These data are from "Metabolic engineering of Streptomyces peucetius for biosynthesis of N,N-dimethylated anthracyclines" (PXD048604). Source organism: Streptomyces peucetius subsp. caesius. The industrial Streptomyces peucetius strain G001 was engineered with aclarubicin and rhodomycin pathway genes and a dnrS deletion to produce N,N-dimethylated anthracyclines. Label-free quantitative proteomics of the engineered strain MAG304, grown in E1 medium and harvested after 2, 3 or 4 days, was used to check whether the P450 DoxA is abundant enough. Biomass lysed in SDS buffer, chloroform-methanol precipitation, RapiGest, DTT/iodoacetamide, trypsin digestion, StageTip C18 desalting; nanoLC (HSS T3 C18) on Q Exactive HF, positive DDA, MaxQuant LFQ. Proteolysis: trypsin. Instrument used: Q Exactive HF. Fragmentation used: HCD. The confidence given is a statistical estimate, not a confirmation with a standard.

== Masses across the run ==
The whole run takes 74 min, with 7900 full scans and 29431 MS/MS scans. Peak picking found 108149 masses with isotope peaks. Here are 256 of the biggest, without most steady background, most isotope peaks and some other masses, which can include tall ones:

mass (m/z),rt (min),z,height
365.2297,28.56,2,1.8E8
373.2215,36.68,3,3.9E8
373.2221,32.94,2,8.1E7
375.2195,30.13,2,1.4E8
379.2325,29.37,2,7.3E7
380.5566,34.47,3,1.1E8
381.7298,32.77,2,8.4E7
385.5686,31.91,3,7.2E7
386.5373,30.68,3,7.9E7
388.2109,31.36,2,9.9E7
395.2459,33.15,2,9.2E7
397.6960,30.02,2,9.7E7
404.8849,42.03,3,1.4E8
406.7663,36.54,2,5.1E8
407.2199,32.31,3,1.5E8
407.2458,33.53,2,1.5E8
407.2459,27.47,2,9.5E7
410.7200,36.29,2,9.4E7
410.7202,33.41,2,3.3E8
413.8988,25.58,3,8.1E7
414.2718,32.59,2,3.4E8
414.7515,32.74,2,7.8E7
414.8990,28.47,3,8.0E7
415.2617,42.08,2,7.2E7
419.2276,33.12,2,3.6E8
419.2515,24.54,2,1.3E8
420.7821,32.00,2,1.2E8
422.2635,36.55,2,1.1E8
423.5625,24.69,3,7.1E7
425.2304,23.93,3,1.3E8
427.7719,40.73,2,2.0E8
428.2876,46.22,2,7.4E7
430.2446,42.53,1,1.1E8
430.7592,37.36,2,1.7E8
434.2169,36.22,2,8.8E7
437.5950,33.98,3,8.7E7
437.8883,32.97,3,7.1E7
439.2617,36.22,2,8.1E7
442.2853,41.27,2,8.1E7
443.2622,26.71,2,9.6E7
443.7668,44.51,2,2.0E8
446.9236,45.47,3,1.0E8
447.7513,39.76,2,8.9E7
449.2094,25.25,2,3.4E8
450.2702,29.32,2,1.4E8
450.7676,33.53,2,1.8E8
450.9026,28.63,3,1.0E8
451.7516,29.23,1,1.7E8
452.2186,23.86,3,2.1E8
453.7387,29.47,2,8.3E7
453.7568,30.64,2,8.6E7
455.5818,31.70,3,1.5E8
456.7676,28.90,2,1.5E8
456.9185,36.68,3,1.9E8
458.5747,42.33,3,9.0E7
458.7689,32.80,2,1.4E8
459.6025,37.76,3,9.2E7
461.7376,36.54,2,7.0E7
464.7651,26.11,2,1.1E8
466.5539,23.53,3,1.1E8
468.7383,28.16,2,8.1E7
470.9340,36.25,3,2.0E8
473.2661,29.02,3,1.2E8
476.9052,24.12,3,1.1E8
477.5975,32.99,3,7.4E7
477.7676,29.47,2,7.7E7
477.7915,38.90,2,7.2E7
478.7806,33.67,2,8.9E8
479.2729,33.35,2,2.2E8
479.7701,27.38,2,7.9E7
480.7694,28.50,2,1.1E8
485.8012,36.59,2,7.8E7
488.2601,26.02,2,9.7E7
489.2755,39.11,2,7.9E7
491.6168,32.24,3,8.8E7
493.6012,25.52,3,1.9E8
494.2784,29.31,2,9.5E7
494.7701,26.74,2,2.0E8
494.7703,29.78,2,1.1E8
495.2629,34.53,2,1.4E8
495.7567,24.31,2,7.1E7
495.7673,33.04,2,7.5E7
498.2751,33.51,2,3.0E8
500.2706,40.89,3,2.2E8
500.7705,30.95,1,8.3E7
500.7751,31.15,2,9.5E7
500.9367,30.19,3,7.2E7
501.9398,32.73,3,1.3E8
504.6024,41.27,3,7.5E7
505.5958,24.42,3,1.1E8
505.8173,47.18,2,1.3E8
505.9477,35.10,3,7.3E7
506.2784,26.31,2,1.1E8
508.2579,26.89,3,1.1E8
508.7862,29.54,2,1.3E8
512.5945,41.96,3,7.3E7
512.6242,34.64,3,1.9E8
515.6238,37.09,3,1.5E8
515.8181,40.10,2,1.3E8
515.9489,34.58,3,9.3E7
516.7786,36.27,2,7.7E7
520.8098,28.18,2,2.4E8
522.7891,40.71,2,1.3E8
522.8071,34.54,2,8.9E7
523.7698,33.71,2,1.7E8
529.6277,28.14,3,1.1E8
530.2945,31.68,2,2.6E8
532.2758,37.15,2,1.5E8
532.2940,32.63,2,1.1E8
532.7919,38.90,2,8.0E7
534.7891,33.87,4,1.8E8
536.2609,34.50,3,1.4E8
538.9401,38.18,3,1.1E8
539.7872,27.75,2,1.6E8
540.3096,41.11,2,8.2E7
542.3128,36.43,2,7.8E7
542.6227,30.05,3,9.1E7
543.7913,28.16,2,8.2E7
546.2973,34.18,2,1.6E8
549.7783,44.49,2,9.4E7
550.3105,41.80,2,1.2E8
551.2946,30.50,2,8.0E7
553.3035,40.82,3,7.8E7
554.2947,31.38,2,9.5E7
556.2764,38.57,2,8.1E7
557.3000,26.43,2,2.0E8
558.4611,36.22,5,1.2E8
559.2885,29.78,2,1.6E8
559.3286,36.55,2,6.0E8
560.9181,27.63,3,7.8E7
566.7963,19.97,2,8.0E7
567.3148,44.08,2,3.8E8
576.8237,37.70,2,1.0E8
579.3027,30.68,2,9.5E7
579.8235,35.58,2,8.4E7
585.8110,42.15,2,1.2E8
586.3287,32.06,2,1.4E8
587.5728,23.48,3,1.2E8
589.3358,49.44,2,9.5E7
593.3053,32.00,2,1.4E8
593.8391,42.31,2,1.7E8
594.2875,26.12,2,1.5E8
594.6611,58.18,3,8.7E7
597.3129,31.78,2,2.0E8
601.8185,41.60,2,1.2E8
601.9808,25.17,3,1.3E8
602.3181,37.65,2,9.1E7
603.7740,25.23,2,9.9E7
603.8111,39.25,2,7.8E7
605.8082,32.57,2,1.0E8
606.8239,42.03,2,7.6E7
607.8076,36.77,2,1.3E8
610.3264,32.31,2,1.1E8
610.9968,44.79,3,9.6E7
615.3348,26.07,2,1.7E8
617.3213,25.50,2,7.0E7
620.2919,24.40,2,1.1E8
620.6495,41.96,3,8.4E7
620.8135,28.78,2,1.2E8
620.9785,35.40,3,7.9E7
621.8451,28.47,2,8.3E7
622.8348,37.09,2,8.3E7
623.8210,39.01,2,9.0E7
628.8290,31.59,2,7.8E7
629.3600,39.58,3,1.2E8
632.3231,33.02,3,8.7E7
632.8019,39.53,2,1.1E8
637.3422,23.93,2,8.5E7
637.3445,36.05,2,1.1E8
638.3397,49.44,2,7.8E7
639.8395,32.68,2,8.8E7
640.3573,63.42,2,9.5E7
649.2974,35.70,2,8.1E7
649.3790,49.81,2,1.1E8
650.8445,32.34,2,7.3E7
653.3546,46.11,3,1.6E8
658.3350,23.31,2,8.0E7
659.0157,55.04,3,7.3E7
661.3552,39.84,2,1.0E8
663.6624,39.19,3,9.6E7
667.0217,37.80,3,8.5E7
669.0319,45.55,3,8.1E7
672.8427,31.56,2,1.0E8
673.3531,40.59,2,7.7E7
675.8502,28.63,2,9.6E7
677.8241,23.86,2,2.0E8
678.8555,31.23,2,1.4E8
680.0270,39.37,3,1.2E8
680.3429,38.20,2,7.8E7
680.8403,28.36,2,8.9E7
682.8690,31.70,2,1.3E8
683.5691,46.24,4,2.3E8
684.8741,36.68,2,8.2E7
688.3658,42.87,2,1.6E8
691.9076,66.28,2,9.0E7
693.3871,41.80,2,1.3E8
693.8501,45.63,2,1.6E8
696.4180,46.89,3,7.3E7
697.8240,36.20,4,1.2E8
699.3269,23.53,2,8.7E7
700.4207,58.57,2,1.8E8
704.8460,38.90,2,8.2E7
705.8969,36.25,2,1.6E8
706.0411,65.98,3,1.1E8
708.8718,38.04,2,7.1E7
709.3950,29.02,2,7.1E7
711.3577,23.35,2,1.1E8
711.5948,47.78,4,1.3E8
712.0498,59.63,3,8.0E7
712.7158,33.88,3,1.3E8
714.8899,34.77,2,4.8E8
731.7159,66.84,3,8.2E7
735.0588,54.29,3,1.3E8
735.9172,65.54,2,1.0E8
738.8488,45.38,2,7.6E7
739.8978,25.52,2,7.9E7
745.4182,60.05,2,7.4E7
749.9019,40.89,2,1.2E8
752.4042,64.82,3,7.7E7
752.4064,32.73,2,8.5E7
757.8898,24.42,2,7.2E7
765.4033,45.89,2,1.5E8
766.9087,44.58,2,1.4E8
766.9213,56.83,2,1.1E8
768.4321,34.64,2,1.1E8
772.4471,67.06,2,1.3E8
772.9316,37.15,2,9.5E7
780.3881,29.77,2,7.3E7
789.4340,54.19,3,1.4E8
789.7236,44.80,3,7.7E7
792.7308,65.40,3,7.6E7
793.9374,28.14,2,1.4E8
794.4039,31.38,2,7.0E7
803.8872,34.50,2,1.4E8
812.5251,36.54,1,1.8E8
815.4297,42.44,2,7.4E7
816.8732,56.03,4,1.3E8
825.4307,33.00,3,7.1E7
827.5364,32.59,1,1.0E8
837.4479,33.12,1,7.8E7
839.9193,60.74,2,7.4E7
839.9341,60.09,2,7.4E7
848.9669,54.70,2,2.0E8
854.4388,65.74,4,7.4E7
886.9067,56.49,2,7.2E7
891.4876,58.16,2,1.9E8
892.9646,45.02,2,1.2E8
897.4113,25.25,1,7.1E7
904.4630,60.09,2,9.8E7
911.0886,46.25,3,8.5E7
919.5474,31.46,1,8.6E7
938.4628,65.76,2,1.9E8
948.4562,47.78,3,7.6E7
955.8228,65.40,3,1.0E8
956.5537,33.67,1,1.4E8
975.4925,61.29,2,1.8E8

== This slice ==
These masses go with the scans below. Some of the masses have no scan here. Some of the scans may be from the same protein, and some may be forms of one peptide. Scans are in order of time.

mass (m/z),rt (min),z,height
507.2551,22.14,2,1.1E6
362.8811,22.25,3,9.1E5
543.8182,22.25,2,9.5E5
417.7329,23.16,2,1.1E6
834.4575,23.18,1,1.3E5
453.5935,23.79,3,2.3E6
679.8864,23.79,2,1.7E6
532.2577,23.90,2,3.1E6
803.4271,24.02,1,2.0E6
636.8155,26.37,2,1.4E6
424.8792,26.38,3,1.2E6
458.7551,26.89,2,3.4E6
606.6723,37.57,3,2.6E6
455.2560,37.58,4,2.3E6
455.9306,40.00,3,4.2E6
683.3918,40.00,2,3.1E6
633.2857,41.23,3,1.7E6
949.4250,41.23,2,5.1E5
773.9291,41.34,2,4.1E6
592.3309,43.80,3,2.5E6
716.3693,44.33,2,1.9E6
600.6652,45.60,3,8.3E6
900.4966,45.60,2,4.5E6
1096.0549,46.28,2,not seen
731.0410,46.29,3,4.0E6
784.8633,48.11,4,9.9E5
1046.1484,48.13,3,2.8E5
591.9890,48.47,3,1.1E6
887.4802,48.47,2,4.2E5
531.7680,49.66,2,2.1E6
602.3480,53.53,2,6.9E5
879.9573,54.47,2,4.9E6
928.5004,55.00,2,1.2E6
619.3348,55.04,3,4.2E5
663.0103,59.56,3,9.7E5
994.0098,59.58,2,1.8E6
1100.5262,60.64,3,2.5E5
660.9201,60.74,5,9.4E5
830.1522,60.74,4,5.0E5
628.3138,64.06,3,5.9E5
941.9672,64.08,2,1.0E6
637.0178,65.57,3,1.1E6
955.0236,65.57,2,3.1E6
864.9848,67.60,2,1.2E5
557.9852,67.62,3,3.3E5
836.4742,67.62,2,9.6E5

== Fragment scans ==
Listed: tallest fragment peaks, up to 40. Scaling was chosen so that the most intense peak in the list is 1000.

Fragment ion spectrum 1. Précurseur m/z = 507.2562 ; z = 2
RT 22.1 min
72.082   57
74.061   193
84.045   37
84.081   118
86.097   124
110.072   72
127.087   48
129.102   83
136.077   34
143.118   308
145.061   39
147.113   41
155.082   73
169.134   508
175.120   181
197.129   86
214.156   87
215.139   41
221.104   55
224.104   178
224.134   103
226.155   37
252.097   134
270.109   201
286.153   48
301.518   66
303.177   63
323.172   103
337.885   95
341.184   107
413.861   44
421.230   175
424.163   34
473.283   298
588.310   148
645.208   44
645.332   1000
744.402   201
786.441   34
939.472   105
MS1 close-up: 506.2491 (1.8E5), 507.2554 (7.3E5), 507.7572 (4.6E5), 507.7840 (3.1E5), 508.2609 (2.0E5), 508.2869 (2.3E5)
Fragment ions: y1 at 175.120, y2 at 303.177, y4 at 473.283, y5 at 588.310, y6 at 645.332, y6(2+) at 323.172, y7 at 744.402, y8(2+) at 421.230, b3 at 270.109, y2-17 at 286.153, b3-18 at 252.097, a2 at 145.061, internal GP-28 at 127.087, internal GP at 155.082, internal PV-28 at 169.134, internal PV at 197.129, immonium V at 72.082, immonium Q-17 at 84.045
Potential peptides:
1) DGPVGDAVQR	99%

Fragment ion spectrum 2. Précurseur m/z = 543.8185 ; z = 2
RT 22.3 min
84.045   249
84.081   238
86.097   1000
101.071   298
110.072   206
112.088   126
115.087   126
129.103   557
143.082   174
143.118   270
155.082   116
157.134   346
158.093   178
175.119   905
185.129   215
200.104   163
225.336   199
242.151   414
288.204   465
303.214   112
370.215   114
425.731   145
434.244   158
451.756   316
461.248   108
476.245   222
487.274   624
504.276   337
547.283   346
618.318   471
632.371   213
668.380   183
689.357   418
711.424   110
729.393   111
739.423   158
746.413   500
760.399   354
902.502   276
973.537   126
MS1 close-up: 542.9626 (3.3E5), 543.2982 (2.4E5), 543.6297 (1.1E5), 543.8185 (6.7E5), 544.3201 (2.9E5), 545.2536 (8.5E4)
Fragment ions: y1 at 175.119, y2 at 288.204, y4 at 504.276, y5 at 632.371, y6 at 746.413, y8 at 902.502, y8(2+) at 451.756, y9 at 973.537, y9(2+) at 487.274, b2 at 185.129, b3 at 242.151, y1-17 at 158.093, y6-17 at 729.393, a2 at 157.134, immonium E-18 at 84.045, immonium K-17 at 84.081, immonium L/I at 86.097, immonium R-17 at 112.088
Potential peptides:
1) IAGVNKSEIR	99%
Source protein: Sn-glycerol-3-phosphate ABC transporter ATP-binding protein UgpC (ugpC, A0ABY6I7G6)
Probably mixed in: KRPGSAAAQAAAAATER, charge 3, m/z 542.96; its peaks: y4 at 476.245, y5 at 547.283, y6 at 618.318, b7 at 668.380, y7 at 689.357, b8 at 739.423

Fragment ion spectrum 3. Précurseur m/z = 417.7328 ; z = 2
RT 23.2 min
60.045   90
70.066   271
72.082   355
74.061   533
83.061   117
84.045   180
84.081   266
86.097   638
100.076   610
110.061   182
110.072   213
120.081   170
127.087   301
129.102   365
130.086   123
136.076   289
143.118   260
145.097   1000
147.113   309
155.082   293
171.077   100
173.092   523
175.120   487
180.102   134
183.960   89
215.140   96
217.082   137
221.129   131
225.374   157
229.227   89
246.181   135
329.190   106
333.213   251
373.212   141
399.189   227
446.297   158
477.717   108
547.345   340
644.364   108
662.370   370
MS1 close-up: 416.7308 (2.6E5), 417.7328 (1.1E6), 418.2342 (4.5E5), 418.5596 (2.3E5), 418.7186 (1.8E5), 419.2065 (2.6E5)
Fragment ions: y1 at 147.113, y2 at 246.181, y3 at 333.213, y4 at 446.297, y5 at 547.345, y6 at 662.370, b2 at 173.092, y1-18 at 129.102, y1-17 at 130.086, y4-17(2+) at 215.140, y6-18 at 644.364, y7-18(2+) at 373.212, b2-18 at 155.082, a2 at 145.097, internal TD at 217.082, immonium S at 60.045, immonium V at 72.082, immonium T at 74.061, immonium K-17 at 84.081, immonium L/I at 86.097
Potential peptides:
1) ATDTLSVK	99%
Source protein: Peptidyl-prolyl cis-trans isomerase (OGH68_06850, A0ABY6I2K7)

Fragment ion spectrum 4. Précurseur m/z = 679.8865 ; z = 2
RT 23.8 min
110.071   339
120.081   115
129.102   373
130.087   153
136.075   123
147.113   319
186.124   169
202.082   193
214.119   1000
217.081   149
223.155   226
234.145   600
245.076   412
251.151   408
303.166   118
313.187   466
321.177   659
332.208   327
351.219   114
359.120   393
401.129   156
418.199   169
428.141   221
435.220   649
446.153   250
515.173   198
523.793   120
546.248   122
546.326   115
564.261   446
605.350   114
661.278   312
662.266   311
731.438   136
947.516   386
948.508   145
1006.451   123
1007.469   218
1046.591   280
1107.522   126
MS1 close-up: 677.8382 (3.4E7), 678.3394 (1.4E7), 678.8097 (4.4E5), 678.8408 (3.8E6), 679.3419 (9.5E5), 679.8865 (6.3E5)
Fragment ions: y1 at 147.113, y5 at 546.326, y7 at 731.438, y9 at 947.516, y10 at 1046.591, y10(2+) at 523.793, b2 at 214.119, b3 at 313.187, y1-18 at 129.102, y1-17 at 130.087, a2 at 186.124
Potential peptides:
1) VNVVSEGKGQTLK	99%
Source protein: Peptidyl-prolyl cis-trans isomerase (OGH68_06850, A0ABY6I2K7)

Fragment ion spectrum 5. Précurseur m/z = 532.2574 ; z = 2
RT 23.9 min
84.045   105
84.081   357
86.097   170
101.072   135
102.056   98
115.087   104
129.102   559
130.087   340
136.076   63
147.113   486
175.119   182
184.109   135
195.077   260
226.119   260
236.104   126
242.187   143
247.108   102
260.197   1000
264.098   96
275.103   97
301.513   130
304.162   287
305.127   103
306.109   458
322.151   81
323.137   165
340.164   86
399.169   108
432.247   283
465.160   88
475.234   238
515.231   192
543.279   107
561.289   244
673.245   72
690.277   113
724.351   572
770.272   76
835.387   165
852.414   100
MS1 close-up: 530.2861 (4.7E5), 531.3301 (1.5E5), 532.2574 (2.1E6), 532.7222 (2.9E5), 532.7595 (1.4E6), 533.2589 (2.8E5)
Fragment ions: y1 at 147.113, y2 at 260.197, y4 at 432.247, y5 at 561.289, y6 at 724.351, y7 at 852.414, y8(2+) at 475.234, b3 at 340.164, y1-18 at 129.102, y1-17 at 130.087, y2-18 at 242.187, y5-18 at 543.279, y7-17 at 835.387, b2-17 at 195.077, b3-18 at 322.151, b3-17 at 323.137, a2 at 184.109, internal PQ at 226.119, internal YEGD at 465.160, internal PQYEGD at 690.277, immonium E-18 at 84.045, immonium K-17 at 84.081, immonium L/I at 86.097, immonium Q at 101.072, immonium E at 102.056, immonium Y at 136.076
Potential peptides:
1) NPQYEGDLK	99%

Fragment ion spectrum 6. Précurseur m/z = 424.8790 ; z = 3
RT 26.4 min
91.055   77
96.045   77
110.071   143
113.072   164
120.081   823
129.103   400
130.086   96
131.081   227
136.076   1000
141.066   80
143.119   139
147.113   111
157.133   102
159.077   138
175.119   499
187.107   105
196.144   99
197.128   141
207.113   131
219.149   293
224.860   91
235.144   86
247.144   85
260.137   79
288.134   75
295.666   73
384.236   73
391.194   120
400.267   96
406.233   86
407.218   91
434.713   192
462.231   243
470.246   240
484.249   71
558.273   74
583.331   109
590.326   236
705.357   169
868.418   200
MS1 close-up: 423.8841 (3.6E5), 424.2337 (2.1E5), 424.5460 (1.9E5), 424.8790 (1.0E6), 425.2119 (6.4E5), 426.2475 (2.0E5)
Fragment ions: y1 at 175.119, y3 at 391.194, y4 at 462.231, y5 at 590.326, y5(2+) at 295.666, y6 at 705.357, y7 at 868.418, y7(2+) at 434.713, y8(2+) at 484.249, b2 at 159.077, b2-18 at 141.066, b3-18 at 288.134, a2 at 131.081, internal FV-28 at 219.149, internal FV at 247.144, immonium F at 120.081, immonium Y at 136.076
Potential peptides:
1) GTFVYDKATDR	99%

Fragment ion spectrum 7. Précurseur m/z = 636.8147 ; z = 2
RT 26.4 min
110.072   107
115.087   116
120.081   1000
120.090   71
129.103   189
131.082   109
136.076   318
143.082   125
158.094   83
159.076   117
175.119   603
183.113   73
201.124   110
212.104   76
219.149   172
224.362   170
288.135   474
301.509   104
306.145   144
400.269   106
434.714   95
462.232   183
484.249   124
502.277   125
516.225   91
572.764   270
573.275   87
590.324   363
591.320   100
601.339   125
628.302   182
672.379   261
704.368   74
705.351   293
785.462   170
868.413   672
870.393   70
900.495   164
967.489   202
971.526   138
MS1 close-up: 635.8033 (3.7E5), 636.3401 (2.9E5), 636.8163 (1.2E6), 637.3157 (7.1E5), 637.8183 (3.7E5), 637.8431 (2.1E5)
The same neutral mass as scan 6, at another charge and at about the same time. Shared peaks include scan 6's b2, y1, y4, y5, y6, y7, y7(2+) and y8(2+).
Fragment ions: y1 at 175.119, y4 at 462.232, y5 at 590.324, y6 at 705.351, y7 at 868.413, y7(2+) at 434.714, y8 at 967.489, y8(2+) at 484.249, b2 at 159.076, b3 at 306.145, y1-17 at 158.094, b3-18 at 288.135, a2 at 131.082, precursor-17(2+) at 628.302, immonium F at 120.081, immonium Y at 136.076
Potential peptides:
1) GTFVYDKATDR	99%

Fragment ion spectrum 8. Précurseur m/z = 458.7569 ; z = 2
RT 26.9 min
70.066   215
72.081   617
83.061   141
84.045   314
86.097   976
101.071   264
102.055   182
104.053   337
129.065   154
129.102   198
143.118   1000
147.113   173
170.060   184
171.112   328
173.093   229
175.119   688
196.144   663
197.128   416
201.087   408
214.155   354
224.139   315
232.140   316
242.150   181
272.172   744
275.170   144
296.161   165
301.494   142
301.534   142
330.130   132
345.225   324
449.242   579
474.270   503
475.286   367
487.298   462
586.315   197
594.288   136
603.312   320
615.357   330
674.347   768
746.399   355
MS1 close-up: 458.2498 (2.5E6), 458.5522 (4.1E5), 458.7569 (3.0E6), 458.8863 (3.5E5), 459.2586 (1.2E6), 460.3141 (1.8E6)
Fragment ions: y1 at 175.119, y4 at 487.298, y5 at 615.357, y6 at 746.399, b2 at 171.112, a2 at 143.118, immonium V at 72.081, immonium Q-17 at 84.045, immonium L/I at 86.097, immonium Q at 101.071, immonium M at 104.053
Potential peptides:
1) AVMQAQLR	98%
Source protein: Helix-turn-helix domain-containing protein (OGH68_20340, A0ABY6IC78)

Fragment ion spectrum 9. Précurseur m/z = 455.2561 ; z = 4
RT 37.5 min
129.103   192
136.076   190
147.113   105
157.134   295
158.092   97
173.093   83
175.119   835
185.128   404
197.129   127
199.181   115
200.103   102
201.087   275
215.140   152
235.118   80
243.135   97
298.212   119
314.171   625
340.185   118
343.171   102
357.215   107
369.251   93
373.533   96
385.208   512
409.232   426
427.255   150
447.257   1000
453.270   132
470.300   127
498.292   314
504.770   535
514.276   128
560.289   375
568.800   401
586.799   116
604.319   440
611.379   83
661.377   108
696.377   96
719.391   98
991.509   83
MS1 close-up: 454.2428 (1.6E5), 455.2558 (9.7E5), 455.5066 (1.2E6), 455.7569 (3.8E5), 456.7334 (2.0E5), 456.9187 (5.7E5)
Fragment ions: y1 at 175.119, y3 at 409.232, y8(2+) at 447.257, y9(2+) at 504.770, y10(2+) at 568.800, y11(2+) at 604.319, y13(2+) at 696.377, b2 at 185.128, b3 at 314.171, b4 at 427.255, b5 at 498.292, b6 at 611.379, y1-17 at 158.092, y9-17 at 991.509, y10-17(2+) at 560.289, a2 at 157.134, a5 at 470.300, internal AE-28 at 173.093, internal TL-18 at 197.129, internal AQ at 200.103, internal AE at 201.087, internal TL at 215.140, internal PH at 235.118, internal EL at 243.135, internal LAI at 298.212, internal LAIA at 369.251, internal AELA at 385.208
Potential peptides:
1) IAELAIAQDGGTLRPHR	99%

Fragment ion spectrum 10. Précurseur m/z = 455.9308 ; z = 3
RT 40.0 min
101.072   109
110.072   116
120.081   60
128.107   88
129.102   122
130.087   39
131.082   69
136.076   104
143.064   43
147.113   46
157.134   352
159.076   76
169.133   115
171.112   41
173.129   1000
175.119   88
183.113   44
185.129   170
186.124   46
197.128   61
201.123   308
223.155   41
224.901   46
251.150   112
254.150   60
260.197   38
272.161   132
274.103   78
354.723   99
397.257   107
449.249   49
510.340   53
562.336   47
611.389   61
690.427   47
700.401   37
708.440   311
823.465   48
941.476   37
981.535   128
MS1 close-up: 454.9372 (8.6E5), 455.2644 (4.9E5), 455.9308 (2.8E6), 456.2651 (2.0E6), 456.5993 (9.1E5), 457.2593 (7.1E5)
Fragment ions: y1 at 147.113, y2 at 260.197, y3 at 397.257, y4 at 510.340, y5 at 611.389, y6 at 708.440, y6(2+) at 354.723, y7 at 823.465, y9 at 981.535, b2 at 201.123, b3 at 272.161, y1-18 at 129.102, y1-17 at 130.087, y6-18 at 690.427, b2-18 at 183.113, b3-18 at 254.150, a2 at 173.129, internal SA-28 at 131.082, internal AL-28 at 157.134, internal SA at 159.076, internal VA at 171.112, internal AL at 185.129, internal LH-28 at 223.155, internal LH at 251.150, internal SAD at 274.103, internal PTLH at 449.249, internal PTLHL at 562.336, immonium H at 110.072
Potential peptides:
1) TVALSADPTLHLK	99%

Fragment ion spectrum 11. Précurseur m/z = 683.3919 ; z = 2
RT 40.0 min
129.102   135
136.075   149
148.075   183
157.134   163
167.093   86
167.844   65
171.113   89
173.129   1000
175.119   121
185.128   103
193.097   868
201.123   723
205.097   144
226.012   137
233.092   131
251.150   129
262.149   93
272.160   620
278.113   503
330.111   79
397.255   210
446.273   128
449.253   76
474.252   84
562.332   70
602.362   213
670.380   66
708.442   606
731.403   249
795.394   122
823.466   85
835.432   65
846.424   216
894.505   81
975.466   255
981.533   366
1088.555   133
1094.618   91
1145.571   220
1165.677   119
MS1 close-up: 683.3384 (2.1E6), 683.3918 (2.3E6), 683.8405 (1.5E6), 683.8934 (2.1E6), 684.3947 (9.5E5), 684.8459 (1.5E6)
Same neutral mass as scan 10, in a different charge state and at about the same time. Recurring here: scan 10's b2, b3, y3, y6, y7 and y9.
Fragment ions: y3 at 397.255, y6 at 708.442, y7 at 823.466, y8 at 894.505, y9 at 981.533, y10 at 1094.618, b2 at 201.123, b3 at 272.160, y1-18 at 129.102, a2 at 173.129, internal AL-28 at 157.134, internal VA at 171.113, internal AL at 185.128, internal LH at 251.150, internal PTLH at 449.253, internal PTLHL at 562.332
Potential peptides:
1) TVALSADPTLHLK	99%

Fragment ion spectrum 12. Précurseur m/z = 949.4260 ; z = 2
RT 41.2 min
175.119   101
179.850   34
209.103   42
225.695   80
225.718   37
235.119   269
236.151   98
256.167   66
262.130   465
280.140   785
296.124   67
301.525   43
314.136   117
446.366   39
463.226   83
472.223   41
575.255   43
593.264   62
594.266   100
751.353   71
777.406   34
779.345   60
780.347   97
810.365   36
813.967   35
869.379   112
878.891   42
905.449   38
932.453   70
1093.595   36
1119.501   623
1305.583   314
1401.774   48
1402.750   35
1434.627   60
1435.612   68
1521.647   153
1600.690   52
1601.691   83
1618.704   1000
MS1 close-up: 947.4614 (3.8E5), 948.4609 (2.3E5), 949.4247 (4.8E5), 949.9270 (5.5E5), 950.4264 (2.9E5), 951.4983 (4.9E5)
Fragment ions: y1 at 175.119, y4 at 463.226, y5 at 594.266, y6 at 780.347, y9 at 1119.501, y10 at 1305.583, y11 at 1434.627, y12 at 1521.647, y13 at 1618.704, b3 at 280.140, b6 at 593.264, b7 at 779.345, b12 at 1435.612, y13-18 at 1600.690, y13-17 at 1601.691, y14-18(2+) at 869.379, b3-18 at 262.130, b6-18 at 575.255, a7 at 751.353, internal AH at 209.103, internal HP at 235.119, internal PSE-18 at 296.124, internal PSE at 314.136
Potential peptides:
1) AAHPSEWPNQWMSNSR	99%

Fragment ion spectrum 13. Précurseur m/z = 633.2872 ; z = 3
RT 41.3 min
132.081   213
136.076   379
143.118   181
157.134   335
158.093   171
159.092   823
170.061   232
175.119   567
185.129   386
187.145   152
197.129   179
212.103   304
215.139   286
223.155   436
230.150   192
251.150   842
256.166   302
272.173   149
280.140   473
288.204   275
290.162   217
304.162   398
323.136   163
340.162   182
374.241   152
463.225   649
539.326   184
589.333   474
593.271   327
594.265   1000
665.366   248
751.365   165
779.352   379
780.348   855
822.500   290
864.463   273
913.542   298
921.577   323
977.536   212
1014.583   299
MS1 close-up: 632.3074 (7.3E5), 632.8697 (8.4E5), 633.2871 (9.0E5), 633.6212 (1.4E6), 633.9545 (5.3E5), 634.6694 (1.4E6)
Same neutral mass as scan 12, in a different charge state and at about the same time. The peaks in common include scan 12's b3, b6, b7, y1, y4, y5 and y6.
Fragment ions: y1 at 175.119, y4 at 463.225, y5 at 594.265, y6 at 780.348, b3 at 280.140, b6 at 593.271, b7 at 779.352, y1-17 at 158.093, internal PNQ at 340.162, immonium W at 159.092
Potential peptides:
1) AAHPSEWPNQWMSNSR	90%

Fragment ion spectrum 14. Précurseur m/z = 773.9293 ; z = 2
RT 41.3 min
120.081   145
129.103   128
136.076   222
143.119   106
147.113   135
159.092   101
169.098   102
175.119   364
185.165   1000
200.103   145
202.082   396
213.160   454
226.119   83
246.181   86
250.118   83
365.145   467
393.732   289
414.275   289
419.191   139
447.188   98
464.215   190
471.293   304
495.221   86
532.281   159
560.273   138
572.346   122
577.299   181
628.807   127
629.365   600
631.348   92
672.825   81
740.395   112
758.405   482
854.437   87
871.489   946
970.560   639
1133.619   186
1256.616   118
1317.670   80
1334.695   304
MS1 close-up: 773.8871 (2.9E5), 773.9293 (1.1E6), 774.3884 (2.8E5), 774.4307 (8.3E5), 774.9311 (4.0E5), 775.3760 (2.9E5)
Fragment ions: y1 at 147.113, y2 at 246.181, y4 at 414.275, y5 at 471.293, y6 at 572.346, y7 at 629.365, y8 at 758.405, y9 at 871.489, y10 at 970.560, y11 at 1133.619, y13 at 1334.695, b2 at 213.160, b5 at 577.299, y1-18 at 129.103, y8-18 at 740.395, y13-17 at 1317.670, b5-17 at 560.273, a2 at 185.165, internal PA at 169.098, internal SN at 202.082, internal GPA at 226.119, internal SNY at 365.145, internal VSNY at 464.215, immonium Y at 136.076
Potential peptides:
1) LVSNYVIEGTGPAVK	99%
Source protein: Peptidyl-prolyl cis-trans isomerase (OGH68_06850, A0ABY6I2K7)

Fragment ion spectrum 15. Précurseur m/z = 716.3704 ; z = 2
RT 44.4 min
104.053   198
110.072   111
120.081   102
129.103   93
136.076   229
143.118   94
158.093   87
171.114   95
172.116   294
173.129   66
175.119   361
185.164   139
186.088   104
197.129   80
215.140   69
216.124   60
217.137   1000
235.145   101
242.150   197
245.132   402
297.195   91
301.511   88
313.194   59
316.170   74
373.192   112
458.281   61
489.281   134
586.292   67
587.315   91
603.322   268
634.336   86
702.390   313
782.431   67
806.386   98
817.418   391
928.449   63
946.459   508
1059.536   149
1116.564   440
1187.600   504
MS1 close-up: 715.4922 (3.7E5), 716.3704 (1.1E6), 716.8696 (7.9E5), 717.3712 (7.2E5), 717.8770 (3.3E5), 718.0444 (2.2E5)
Fragment ions: y1 at 175.119, y5 at 489.281, y6 at 603.322, y7 at 702.390, y8 at 817.418, y9 at 946.459, y10 at 1059.536, y11 at 1116.564, y12 at 1187.600, b2 at 245.132, b3 at 316.170, b4 at 373.192, y1-17 at 158.093, y6-17 at 586.292, y9-18 at 928.449, a2 at 217.137, internal GL-28 at 143.118, internal GL at 171.114, internal LAG at 242.150, immonium M at 104.053
Potential peptides:
1) MLAGLEDVNGGSIR	99%
Source protein: Sn-glycerol-3-phosphate ABC transporter ATP-binding protein UgpC (ugpC, A0ABY6I7G6)

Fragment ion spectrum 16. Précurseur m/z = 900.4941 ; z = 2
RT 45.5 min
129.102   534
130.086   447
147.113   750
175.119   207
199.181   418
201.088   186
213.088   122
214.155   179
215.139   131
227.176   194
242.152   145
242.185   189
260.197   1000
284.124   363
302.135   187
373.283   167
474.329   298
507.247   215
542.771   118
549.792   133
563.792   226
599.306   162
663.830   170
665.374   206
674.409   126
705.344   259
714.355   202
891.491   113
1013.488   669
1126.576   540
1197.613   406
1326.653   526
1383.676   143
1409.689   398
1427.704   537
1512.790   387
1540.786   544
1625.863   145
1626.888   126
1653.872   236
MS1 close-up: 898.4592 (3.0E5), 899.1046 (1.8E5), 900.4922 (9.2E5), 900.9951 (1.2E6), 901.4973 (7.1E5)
Fragment ions: y1 at 147.113, y2 at 260.197, y3 at 373.283, y4 at 474.329, y6 at 674.409, y11(2+) at 665.374, b2 at 227.176, b8 at 1013.488, b8(2+) at 507.247, b9 at 1126.576, b9(2+) at 563.792, b10 at 1197.613, b10(2+) at 599.306, b11 at 1326.653, b11(2+) at 663.830, b12 at 1427.704, b12(2+) at 714.355, b13 at 1540.786, b14 at 1653.872, y1-18 at 129.102, y1-17 at 130.086, y2-18 at 242.185, b12-18 at 1409.689, b12-18(2+) at 705.344, a2 at 199.181, a13 at 1512.790, precursor-18(2+) at 891.491, internal AE at 201.088, internal TI at 215.139, internal AET-18 at 284.124, internal AET at 302.135
Potential peptides:
1) IIEDREQEIAETIIK	99%

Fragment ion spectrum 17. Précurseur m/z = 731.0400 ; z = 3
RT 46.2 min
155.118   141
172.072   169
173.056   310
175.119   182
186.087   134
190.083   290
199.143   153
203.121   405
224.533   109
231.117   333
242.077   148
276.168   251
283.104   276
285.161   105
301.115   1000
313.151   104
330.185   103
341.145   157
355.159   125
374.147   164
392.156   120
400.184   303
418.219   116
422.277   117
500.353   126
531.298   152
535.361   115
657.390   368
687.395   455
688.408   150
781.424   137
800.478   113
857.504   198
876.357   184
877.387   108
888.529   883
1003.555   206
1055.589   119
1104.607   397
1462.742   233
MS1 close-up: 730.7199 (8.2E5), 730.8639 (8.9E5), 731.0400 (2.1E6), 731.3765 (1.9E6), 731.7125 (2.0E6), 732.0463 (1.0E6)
Fragment ions: y3 at 422.277, y4 at 535.361, y8 at 888.529, y9 at 1003.555, y10 at 1104.607, y14 at 1462.742, b2 at 173.056, b3 at 301.115, b4 at 400.184, b3-18 at 283.104, internal GQ at 186.087, internal VV at 199.143, internal VM-28 at 203.121, internal VM at 231.117, internal VVM at 330.185
Potential peptides:
1) DGQVVMVN(+0.98)GSVTDPNAALFKK	95%

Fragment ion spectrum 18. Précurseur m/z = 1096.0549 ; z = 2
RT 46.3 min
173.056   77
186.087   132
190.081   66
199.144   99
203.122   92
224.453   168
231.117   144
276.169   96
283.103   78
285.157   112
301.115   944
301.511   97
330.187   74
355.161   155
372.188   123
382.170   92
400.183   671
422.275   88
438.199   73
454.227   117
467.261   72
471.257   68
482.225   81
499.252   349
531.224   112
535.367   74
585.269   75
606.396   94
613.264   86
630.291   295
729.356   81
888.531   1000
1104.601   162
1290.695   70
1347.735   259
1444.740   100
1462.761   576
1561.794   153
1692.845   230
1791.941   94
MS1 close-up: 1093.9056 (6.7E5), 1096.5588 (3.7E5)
The same neutral mass as scan 17, in a different charge state and at about the same time. Recurring here: that scan's b2, b3, b4, y3, y4, y8, y10 and y14.
Fragment ions: y3 at 422.275, y4 at 535.367, y5 at 606.396, y8 at 888.531, y10 at 1104.601, y12 at 1290.695, y13 at 1347.735, y14 at 1462.761, y15 at 1561.794, y16 at 1692.845, y17 at 1791.941, b2 at 173.056, b3 at 301.115, b4 at 400.183, b5 at 499.252, b6 at 630.291, b7 at 729.356, y14-18 at 1444.740, b3-18 at 283.103, b4-18 at 382.170, b5-17 at 482.225, b6-17 at 613.264, a4 at 372.188, a5 at 471.257, internal GQ at 186.087, internal VV at 199.144, internal VM-28 at 203.122, internal VM at 231.117, internal FK at 276.169, internal GQV at 285.157, internal VVM at 330.187, internal PNAAL at 467.261
Potential peptides:
1) DGQVVMVN(+0.98)GSVTDPNAALFKK	99%

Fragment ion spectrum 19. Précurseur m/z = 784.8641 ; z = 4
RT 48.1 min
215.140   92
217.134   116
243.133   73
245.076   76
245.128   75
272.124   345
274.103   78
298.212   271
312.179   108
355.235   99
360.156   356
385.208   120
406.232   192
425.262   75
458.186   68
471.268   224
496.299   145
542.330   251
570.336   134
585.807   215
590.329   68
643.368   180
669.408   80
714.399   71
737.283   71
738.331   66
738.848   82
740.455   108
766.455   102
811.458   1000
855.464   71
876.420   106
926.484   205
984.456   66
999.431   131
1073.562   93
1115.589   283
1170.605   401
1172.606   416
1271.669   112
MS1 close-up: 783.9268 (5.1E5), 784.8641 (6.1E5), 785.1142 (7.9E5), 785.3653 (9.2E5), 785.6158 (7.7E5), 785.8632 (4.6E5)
Fragment ions: y2 at 312.179, y3 at 425.262, y4 at 496.299, y5 at 643.368, y6 at 714.399, y7 at 811.458, y7(2+) at 406.232, y8 at 926.484, y9 at 1073.562, y10 at 1170.605, y10(2+) at 585.807, b3 at 272.124, b4 at 385.208, internal EI-28 at 215.140, internal PF-28 at 217.134, internal EI at 243.133, internal DE at 245.076, internal PF at 245.128, internal SAD at 274.103, internal PFD at 360.156
Potential peptides:
1) AAEIVNPHSDNADTESADEPFDPAFALHR	90%
Probably mixed in: VVVVGPYDAVVPAGAR, charge 2, m/z 784.95; its peaks: b3 at 298.212, y5 at 471.268, y6 at 570.336, y7 at 669.408, y9 at 855.464, y11 at 1115.589, y12 at 1172.606, y13 at 1271.669

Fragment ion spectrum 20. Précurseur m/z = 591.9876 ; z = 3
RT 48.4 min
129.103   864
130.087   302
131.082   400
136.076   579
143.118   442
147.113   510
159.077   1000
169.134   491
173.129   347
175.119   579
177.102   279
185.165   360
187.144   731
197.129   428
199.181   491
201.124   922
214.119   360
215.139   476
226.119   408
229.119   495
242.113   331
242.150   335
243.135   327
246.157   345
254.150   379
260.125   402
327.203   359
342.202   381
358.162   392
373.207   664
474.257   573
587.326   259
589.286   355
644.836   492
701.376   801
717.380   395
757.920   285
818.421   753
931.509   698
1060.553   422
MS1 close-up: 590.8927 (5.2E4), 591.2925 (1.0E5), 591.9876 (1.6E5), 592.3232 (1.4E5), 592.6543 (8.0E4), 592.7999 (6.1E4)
Fragment ions: y1 at 147.113, y4 at 474.257, y5 at 589.286, y6 at 717.380, y7 at 818.421, y8 at 931.509, y9 at 1060.553, y10(2+) at 587.326, y11(2+) at 644.836, y13(2+) at 757.920, b2 at 159.077, b3 at 260.125, b4 at 373.207, b13(2+) at 701.376, y1-18 at 129.103, y1-17 at 130.087, y4-17(2+) at 229.119, b3-18 at 242.113, a2 at 131.082, internal TL-28 at 187.144, internal TL-18 at 197.129, internal TL at 215.139, internal LE at 243.135, internal LLD at 342.202, internal DLE at 358.162
Potential peptides:
1) TGTLLDLELTKDTPEK	99%
Source protein: Chorismate dehydratase (mqnA, A0ABY6I9T3)

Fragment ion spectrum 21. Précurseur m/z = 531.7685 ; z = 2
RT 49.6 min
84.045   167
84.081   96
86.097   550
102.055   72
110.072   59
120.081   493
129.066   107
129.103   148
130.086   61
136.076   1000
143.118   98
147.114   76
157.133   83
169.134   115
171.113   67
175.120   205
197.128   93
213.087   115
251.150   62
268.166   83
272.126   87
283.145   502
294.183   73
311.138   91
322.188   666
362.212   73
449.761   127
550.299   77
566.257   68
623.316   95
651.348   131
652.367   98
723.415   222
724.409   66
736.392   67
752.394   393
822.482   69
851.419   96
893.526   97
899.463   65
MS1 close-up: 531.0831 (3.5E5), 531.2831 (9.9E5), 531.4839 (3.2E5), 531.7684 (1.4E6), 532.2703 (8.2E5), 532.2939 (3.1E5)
Fragment ions: y1 at 175.120, y2 at 322.188, y4 at 550.299, y5 at 651.348, y6 at 752.394, y7 at 899.463, b2 at 311.138, a2 at 283.145, immonium L/I at 86.097, immonium F at 120.081, immonium Y at 136.076
Potential peptides:
1) YFTTLDFR	99%
Source protein: Chorismate dehydratase (mqnA, A0ABY6I9T3)

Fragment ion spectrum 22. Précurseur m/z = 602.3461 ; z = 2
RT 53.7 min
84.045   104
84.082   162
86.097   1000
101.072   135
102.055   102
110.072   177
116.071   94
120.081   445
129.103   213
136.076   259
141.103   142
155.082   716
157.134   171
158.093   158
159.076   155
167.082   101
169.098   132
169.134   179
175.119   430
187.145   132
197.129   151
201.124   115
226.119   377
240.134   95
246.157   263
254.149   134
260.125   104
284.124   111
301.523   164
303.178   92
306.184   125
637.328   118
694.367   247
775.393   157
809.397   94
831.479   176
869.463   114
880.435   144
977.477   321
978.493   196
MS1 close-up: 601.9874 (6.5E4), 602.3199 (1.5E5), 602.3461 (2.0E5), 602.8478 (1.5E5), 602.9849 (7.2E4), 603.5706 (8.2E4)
Fragment ions: y7 at 831.479, b2 at 159.076, b3 at 260.125, y1-18 at 129.103, immonium E-18 at 84.045, immonium K-17 at 84.082, immonium L/I at 86.097, immonium E at 102.055
Potential peptides:
1) TGTLLDLELTK	45%
Source protein: Chorismate dehydratase (mqnA, A0ABY6I9T3), if the peptide is right

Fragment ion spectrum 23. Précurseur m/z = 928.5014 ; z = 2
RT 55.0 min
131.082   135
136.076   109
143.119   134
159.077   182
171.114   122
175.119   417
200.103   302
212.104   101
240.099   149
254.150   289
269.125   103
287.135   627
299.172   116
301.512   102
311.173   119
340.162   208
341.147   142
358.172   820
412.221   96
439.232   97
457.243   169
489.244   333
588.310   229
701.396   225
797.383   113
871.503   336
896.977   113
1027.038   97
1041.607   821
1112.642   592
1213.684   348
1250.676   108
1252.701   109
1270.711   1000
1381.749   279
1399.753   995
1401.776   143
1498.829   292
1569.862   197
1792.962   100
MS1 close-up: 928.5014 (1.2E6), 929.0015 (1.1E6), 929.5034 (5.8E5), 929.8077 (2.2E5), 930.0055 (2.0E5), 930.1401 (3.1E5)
Fragment ions: y1 at 175.119, y4 at 489.244, y5 at 588.310, y6 at 701.396, y8 at 871.503, y10 at 1041.607, y11 at 1112.642, y12 at 1213.684, y13 at 1270.711, y14 at 1399.753, y15 at 1498.829, y16 at 1569.862, b2 at 159.077, b3 at 287.135, b4 at 358.172, b5 at 457.243, y13-18 at 1252.701, y14-18 at 1381.749, b3-18 at 269.125, b4-18 at 340.162, b4-17 at 341.147, b5-18 at 439.232, b9-18 at 797.383, b14-18 at 1250.676, a2 at 131.082, internal AV-28 at 143.119, internal AV at 171.114, internal AQ at 200.103, internal QAV at 299.172
Potential peptides:
1) SAQAVEGTALGGLLVNAER	99%

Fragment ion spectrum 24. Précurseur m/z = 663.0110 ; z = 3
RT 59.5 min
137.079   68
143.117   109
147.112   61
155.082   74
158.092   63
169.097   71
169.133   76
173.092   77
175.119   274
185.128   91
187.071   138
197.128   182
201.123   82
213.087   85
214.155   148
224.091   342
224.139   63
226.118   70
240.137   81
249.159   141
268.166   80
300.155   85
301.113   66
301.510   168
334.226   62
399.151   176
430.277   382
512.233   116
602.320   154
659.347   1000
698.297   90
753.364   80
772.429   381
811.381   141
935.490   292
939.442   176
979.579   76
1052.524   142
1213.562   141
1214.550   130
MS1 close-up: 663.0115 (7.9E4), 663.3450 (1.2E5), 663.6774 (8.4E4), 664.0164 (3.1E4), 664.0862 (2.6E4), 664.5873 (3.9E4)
Fragment ions: y1 at 175.119, y4 at 430.277, y6 at 602.320, y7 at 659.347, y8 at 772.429, y9 at 935.490, b9 at 939.442, b10 at 1052.524, y1-17 at 158.092, b2-18 at 224.139, a2 at 214.155, internal AL at 185.128, internal GE at 187.071, internal PD at 213.087, internal GEL at 300.155, internal GGDA at 301.113, internal PDGE at 399.151, internal PDGEL at 512.233
Potential peptides:
1) QLPDGELGELYIGGDALAR	90%

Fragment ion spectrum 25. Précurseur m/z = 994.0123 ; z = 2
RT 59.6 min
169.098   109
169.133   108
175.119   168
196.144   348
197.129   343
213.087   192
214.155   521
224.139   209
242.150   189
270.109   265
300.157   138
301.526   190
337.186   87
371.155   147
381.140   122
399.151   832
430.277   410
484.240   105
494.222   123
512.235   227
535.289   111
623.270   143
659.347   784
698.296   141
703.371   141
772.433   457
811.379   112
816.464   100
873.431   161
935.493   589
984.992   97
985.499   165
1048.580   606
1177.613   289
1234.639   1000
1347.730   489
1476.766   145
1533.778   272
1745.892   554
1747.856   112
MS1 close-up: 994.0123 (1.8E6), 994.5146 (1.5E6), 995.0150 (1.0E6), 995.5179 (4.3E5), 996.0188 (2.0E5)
The same neutral mass as scan 24, at another charge and at about the same time. The peaks in common include that scan's y1, y4, y7, y8 and y9.
Fragment ions: y1 at 175.119, y4 at 430.277, y7 at 659.347, y8 at 772.433, y9 at 935.493, y10 at 1048.580, y11 at 1177.613, y12 at 1234.639, y13 at 1347.730, y14 at 1476.766, y15 at 1533.778, y17 at 1745.892, y17(2+) at 873.431, b2 at 242.150, b2-18 at 224.139, b5-17 at 494.222, b6-17 at 623.270, a2 at 214.155, precursor-18(2+) at 984.992, precursor-17(2+) at 985.499, internal PD at 213.087, internal PDG at 270.109, internal GEL at 300.157, internal PDGE at 399.151, internal PDGEL at 512.235
Potential peptides:
1) QLPDGELGELYIGGDALAR	99%

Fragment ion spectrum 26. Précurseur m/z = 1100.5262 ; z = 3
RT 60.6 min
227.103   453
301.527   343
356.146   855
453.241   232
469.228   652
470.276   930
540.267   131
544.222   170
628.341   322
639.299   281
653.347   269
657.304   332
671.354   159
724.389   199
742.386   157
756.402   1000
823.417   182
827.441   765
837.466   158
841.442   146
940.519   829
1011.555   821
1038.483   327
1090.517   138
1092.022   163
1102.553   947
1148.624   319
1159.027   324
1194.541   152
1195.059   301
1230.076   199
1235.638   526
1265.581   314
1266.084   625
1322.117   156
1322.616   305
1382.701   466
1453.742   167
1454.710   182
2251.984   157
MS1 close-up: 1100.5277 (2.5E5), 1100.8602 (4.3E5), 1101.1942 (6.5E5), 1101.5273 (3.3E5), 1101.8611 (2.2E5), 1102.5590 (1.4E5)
Fragment ions: y4 at 470.276, y6 at 628.341, y8 at 756.402, y9 at 827.441, y10 at 940.519, y11 at 1011.555, y12 at 1148.624, y13 at 1235.638, y14 at 1382.701, y15 at 1453.742, y21(2+) at 1090.517, y22(2+) at 1159.027, y23(2+) at 1194.541, y24(2+) at 1230.076, y25(2+) at 1265.581, y26(2+) at 1322.117, b5 at 544.222, b6 at 657.304, b8 at 841.442, y4-17 at 453.241, y20-17(2+) at 1038.483, b6-18 at 639.299, b8-18 at 823.417, b11-18 at 1102.553, internal PE at 227.103, internal PEE at 356.146, internal PEEL at 469.228, internal PEELIA at 653.347, y25(2+) isotope at 1266.084, y26(2+) isotope at 1322.616
Potential peptides:
1) TSPEELIAAAHSSC(+57.02)FNMAFSHALAGAGTPPTR	99%

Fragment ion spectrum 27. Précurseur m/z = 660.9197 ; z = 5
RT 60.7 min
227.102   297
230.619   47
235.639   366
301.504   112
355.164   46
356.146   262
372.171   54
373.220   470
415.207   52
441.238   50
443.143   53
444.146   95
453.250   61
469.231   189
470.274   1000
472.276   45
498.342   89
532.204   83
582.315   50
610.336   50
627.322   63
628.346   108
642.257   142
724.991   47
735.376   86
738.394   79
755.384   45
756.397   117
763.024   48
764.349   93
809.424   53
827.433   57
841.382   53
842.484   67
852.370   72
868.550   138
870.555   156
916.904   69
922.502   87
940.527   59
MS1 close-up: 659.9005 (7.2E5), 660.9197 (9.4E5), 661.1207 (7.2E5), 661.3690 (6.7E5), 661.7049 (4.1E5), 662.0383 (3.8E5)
Fragment ions: y3 at 373.220, y4 at 470.274, y4(2+) at 235.639, y6 at 628.346, y8 at 756.397, y9 at 827.433, y10 at 940.527, y4-17 at 453.250, y6-18 at 610.336, y8-18 at 738.394, y9-18 at 809.424, y10-18 at 922.502, internal PE at 227.102, internal PEE at 356.146, internal PEEL at 469.231, internal PEELI at 582.315
Potential peptides:
1) TSPEELIAAAHSSC(+57.02)FNMAFSHALAGAGTPPTR with an M+1 precursor	60%

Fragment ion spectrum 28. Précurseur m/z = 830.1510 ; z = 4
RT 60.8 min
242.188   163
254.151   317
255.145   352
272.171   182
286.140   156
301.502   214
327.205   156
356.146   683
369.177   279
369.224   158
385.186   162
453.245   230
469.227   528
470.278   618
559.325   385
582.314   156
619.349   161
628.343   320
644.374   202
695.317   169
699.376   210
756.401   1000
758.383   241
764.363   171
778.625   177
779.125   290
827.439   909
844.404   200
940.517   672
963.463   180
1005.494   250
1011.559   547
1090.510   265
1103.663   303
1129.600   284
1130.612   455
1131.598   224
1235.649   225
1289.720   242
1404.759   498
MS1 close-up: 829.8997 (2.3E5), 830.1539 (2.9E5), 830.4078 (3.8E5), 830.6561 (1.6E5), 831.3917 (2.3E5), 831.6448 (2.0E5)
Fragment ions: y4 at 470.278, y6 at 628.343, y7 at 699.376, y8 at 756.401, y9 at 827.439, y10 at 940.517, y11 at 1011.559, y13 at 1235.649, b3 at 286.140, y4-17 at 453.245, y12-18 at 1130.612, y12-17 at 1131.598, internal IAAA at 327.205, internal PEE at 356.146, internal PEEL at 469.227, internal PEELI at 582.314
Potential peptides:
1) TSPEELIAAAHSSC(+57.02)FNM(+15.99)AFSHALAGAGTPPTR with an M+2 precursor	85%

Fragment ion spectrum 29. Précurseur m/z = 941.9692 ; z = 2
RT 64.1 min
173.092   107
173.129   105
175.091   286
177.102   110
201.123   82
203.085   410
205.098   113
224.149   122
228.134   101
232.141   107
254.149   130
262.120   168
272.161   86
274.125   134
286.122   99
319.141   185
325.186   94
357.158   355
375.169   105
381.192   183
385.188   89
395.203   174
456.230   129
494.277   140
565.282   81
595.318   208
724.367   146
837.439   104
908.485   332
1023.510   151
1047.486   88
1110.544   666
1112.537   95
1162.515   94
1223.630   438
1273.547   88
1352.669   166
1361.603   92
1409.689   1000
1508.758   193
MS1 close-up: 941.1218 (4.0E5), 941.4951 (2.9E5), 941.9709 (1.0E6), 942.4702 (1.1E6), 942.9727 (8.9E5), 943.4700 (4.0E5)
Fragment ions: y2 at 232.141, y3 at 395.203, y4 at 494.277, y5 at 595.318, y6 at 724.367, y7 at 837.439, y8 at 908.485, y9 at 1023.510, y10 at 1110.544, y11 at 1223.630, y12 at 1352.669, y13 at 1409.689, y14 at 1508.758, b2 at 203.085, b3 at 274.125, b4 at 375.169, b4-18 at 357.158, b5-18 at 456.230, a2 at 175.091, internal AT at 173.092, internal TV-28 at 173.129, internal TV at 201.123, internal ATV-18 at 254.149, internal ATV at 272.161
Potential peptides:
1) AMATVGEISDALETVYGR	99%

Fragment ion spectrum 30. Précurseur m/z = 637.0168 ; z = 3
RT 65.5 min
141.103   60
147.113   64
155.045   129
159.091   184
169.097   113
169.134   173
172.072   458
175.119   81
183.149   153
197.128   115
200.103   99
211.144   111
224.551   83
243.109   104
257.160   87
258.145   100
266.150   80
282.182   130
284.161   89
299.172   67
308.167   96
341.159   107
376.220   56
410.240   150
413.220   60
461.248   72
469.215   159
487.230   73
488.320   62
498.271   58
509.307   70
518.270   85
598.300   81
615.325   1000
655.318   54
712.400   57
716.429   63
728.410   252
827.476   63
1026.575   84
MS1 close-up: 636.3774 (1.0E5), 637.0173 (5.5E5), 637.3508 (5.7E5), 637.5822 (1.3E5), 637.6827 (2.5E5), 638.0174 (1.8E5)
Fragment ions: y1 at 147.113, y3 at 461.248, y4 at 518.270, y5 at 615.325, y5(2+) at 308.167, y6 at 728.410, y7 at 827.476, y9 at 1026.575, b2 at 172.072, b3 at 243.109, y2-18 at 257.160, y2-17 at 258.145, y5-17 at 598.300, b2-17 at 155.045, b7-18 at 655.318, internal AP-28 at 141.103, internal AP at 169.097, internal PV-28 at 169.134, internal PL-28 at 183.149, internal PV at 197.128, internal AQ at 200.103, internal PL at 211.144, internal PVS-18 at 266.150, internal PLA at 282.182, internal PVS at 284.161, internal AQV at 299.172, internal PGW at 341.159, internal PLAQ at 410.240, internal PLAQV at 509.307, immonium W at 159.091
Potential peptides:
1) GNAPVSFPLAQVIPGWQK	99%
Source protein: Peptidyl-prolyl cis-trans isomerase (OGH68_06850, A0ABY6I2K7)

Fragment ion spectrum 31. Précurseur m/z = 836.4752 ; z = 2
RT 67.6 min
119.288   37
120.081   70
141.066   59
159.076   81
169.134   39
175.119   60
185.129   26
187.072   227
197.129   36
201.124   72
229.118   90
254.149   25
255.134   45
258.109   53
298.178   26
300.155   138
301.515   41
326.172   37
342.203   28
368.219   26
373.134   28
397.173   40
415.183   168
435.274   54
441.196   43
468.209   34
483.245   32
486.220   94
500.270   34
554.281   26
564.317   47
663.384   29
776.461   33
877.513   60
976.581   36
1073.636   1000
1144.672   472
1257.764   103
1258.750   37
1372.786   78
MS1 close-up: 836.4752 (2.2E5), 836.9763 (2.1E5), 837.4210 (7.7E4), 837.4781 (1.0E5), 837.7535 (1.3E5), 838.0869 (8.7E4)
Fragment ions: y1 at 175.119, y3 at 435.274, y4 at 564.317, y5 at 663.384, y6 at 776.461, y7 at 877.513, y8 at 976.581, y9 at 1073.636, y10 at 1144.672, y11 at 1257.764, y12 at 1372.786, b2 at 187.072, b3 at 300.155, b4 at 415.183, b4-18 at 397.173, a2 at 159.076, internal PV-28 at 169.134, internal IA at 185.129, internal PV at 197.129, internal VT at 201.124, internal LD at 229.118, internal PVT at 298.178, internal LDI at 342.203, immonium F at 120.081
Potential peptides:
1) GELDIAPVTLVEFLR	99%
Source protein: Chorismate dehydratase (mqnA, A0ABY6I9T3)

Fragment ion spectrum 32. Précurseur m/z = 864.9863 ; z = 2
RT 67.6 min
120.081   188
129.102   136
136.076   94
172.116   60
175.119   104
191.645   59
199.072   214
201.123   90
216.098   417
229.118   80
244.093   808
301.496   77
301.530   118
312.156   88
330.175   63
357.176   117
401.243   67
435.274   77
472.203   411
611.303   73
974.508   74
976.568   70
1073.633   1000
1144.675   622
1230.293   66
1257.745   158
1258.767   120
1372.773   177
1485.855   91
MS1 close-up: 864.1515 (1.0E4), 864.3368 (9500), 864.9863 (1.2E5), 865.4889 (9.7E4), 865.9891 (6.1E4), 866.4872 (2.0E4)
Against scan 31, the neutral mass is about 57.02 Da heavier. The peaks in common include that scan's y1, y3, y8, y9, y10, y11 and y12. Moved by the same mass: scan 31's b2 to 244.093, b3 to 357.176, b4 to 472.203.
Fragment ions: y1 at 175.119, y3 at 435.274, y8 at 976.568, y9 at 1073.633, y10 at 1144.675, y11 at 1257.745, y12 at 1372.773, y13 at 1485.855, b2 at 244.093, b3 at 357.176, b4 at 472.203, a2 at 216.098, internal VT at 201.123, internal LD at 229.118, immonium F at 120.081
Potential peptides:
1) (+57.02)-GELDIAPVTLVEFLR	60%
2) GE(+57.02)LDIAPVTLVEFLR	10%
The peaks do not settle the modification site.
Source protein: Chorismate dehydratase (mqnA, A0ABY6I9T3), if the peptide is right

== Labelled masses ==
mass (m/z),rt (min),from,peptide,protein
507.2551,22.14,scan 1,DGPVGDAVQR,-
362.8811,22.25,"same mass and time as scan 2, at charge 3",IAGVNKSEIR,ugpC
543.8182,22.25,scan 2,IAGVNKSEIR,ugpC
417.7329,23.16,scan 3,ATDTLSVK,Peptidyl-prolyl cis-trans isomerase (A0ABY6I2K7)
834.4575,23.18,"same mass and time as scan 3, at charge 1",ATDTLSVK,Peptidyl-prolyl cis-trans isomerase (A0ABY6I2K7)
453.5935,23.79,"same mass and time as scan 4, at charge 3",VNVVSEGKGQTLK,Peptidyl-prolyl cis-trans isomerase (A0ABY6I2K7)
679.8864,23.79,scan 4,VNVVSEGKGQTLK,Peptidyl-prolyl cis-trans isomerase (A0ABY6I2K7)
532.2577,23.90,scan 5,NPQYEGDLK,-
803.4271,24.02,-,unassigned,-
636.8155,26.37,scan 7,GTFVYDKATDR,-
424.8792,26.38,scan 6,GTFVYDKATDR,-
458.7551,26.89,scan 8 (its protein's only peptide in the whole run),AVMQAQLR,Helix-turn-helix domain-containing protein (A0ABY6IC78) (rests on one peptide)
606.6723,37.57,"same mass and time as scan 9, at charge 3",IAELAIAQDGGTLRPHR,-
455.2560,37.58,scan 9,IAELAIAQDGGTLRPHR,-
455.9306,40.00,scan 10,TVALSADPTLHLK,-
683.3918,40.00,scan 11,TVALSADPTLHLK,-
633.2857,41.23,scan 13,AAHPSEWPNQWMSNSR,-
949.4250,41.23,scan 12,AAHPSEWPNQWMSNSR,-
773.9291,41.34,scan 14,LVSNYVIEGTGPAVK,Peptidyl-prolyl cis-trans isomerase (A0ABY6I2K7)
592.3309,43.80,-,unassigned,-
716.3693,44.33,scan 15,MLAGLEDVNGGSIR,ugpC
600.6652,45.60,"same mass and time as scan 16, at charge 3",IIEDREQEIAETIIK,-
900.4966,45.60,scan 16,IIEDREQEIAETIIK,-
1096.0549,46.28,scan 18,DGQVVMVN(+0.98)GSVTDPNAALFKK,-
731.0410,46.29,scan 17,DGQVVMVN(+0.98)GSVTDPNAALFKK,-
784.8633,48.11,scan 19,AAEIVNPHSDNADTESADEPFDPAFALHR,-
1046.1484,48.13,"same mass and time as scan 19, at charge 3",AAEIVNPHSDNADTESADEPFDPAFALHR,-
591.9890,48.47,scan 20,TGTLLDLELTKDTPEK,mqnA
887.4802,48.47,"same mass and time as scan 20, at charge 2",TGTLLDLELTKDTPEK,mqnA
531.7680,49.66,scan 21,YFTTLDFR,mqnA
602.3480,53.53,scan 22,TGTLLDLELTK (only a guess),"mqnA, if the peptide is right"
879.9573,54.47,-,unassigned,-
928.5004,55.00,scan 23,SAQAVEGTALGGLLVNAER,-
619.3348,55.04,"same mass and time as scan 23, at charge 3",SAQAVEGTALGGLLVNAER,-
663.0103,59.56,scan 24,QLPDGELGELYIGGDALAR,-
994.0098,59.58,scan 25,QLPDGELGELYIGGDALAR,-
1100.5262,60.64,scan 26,TSPEELIAAAHSSC(+57.02)FNMAFSHALAGAGTPPTR,-
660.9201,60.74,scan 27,TSPEELIAAAHSSC(+57.02)FNMAFSHALAGAGTPPTR with an M+1 precursor (uncertain),-
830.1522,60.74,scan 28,TSPEELIAAAHSSC(+57.02)FNM(+15.99)AFSHALAGAGTPPTR with an M+2 precursor,-
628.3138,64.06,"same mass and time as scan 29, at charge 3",AMATVGEISDALETVYGR,-
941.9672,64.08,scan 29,AMATVGEISDALETVYGR,-
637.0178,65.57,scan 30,GNAPVSFPLAQVIPGWQK,Peptidyl-prolyl cis-trans isomerase (A0ABY6I2K7)
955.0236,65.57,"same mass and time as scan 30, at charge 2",GNAPVSFPLAQVIPGWQK,Peptidyl-prolyl cis-trans isomerase (A0ABY6I2K7)
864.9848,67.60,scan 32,(+57.02)-GELDIAPVTLVEFLR (uncertain),"mqnA, if the peptide is right"
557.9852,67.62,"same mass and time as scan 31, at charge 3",GELDIAPVTLVEFLR,mqnA
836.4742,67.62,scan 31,GELDIAPVTLVEFLR,mqnA

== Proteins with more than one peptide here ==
- Scans 2 and 15: 2 peptides of Sn-glycerol-3-phosphate ABC transporter ATP-binding protein UgpC (ugpC, A0ABY6I7G6). These scans cover residues 50-63 and 104-113 of its 374 residues.
- Scans 3, 4, 14 and 30: 4 peptides of Peptidyl-prolyl cis-trans isomerase (OGH68_06850, A0ABY6I2K7). These scans cover residues 65-77, 210-232 and 251-268 of its 313 residues.
- Scans 20, 21 and 31: 3 peptides of Chorismate dehydratase (mqnA, A0ABY6I9T3). These scans cover residues 37-52, 60-74 and 251-258 of its 297 residues. Scans 22 and 32 may belong here too.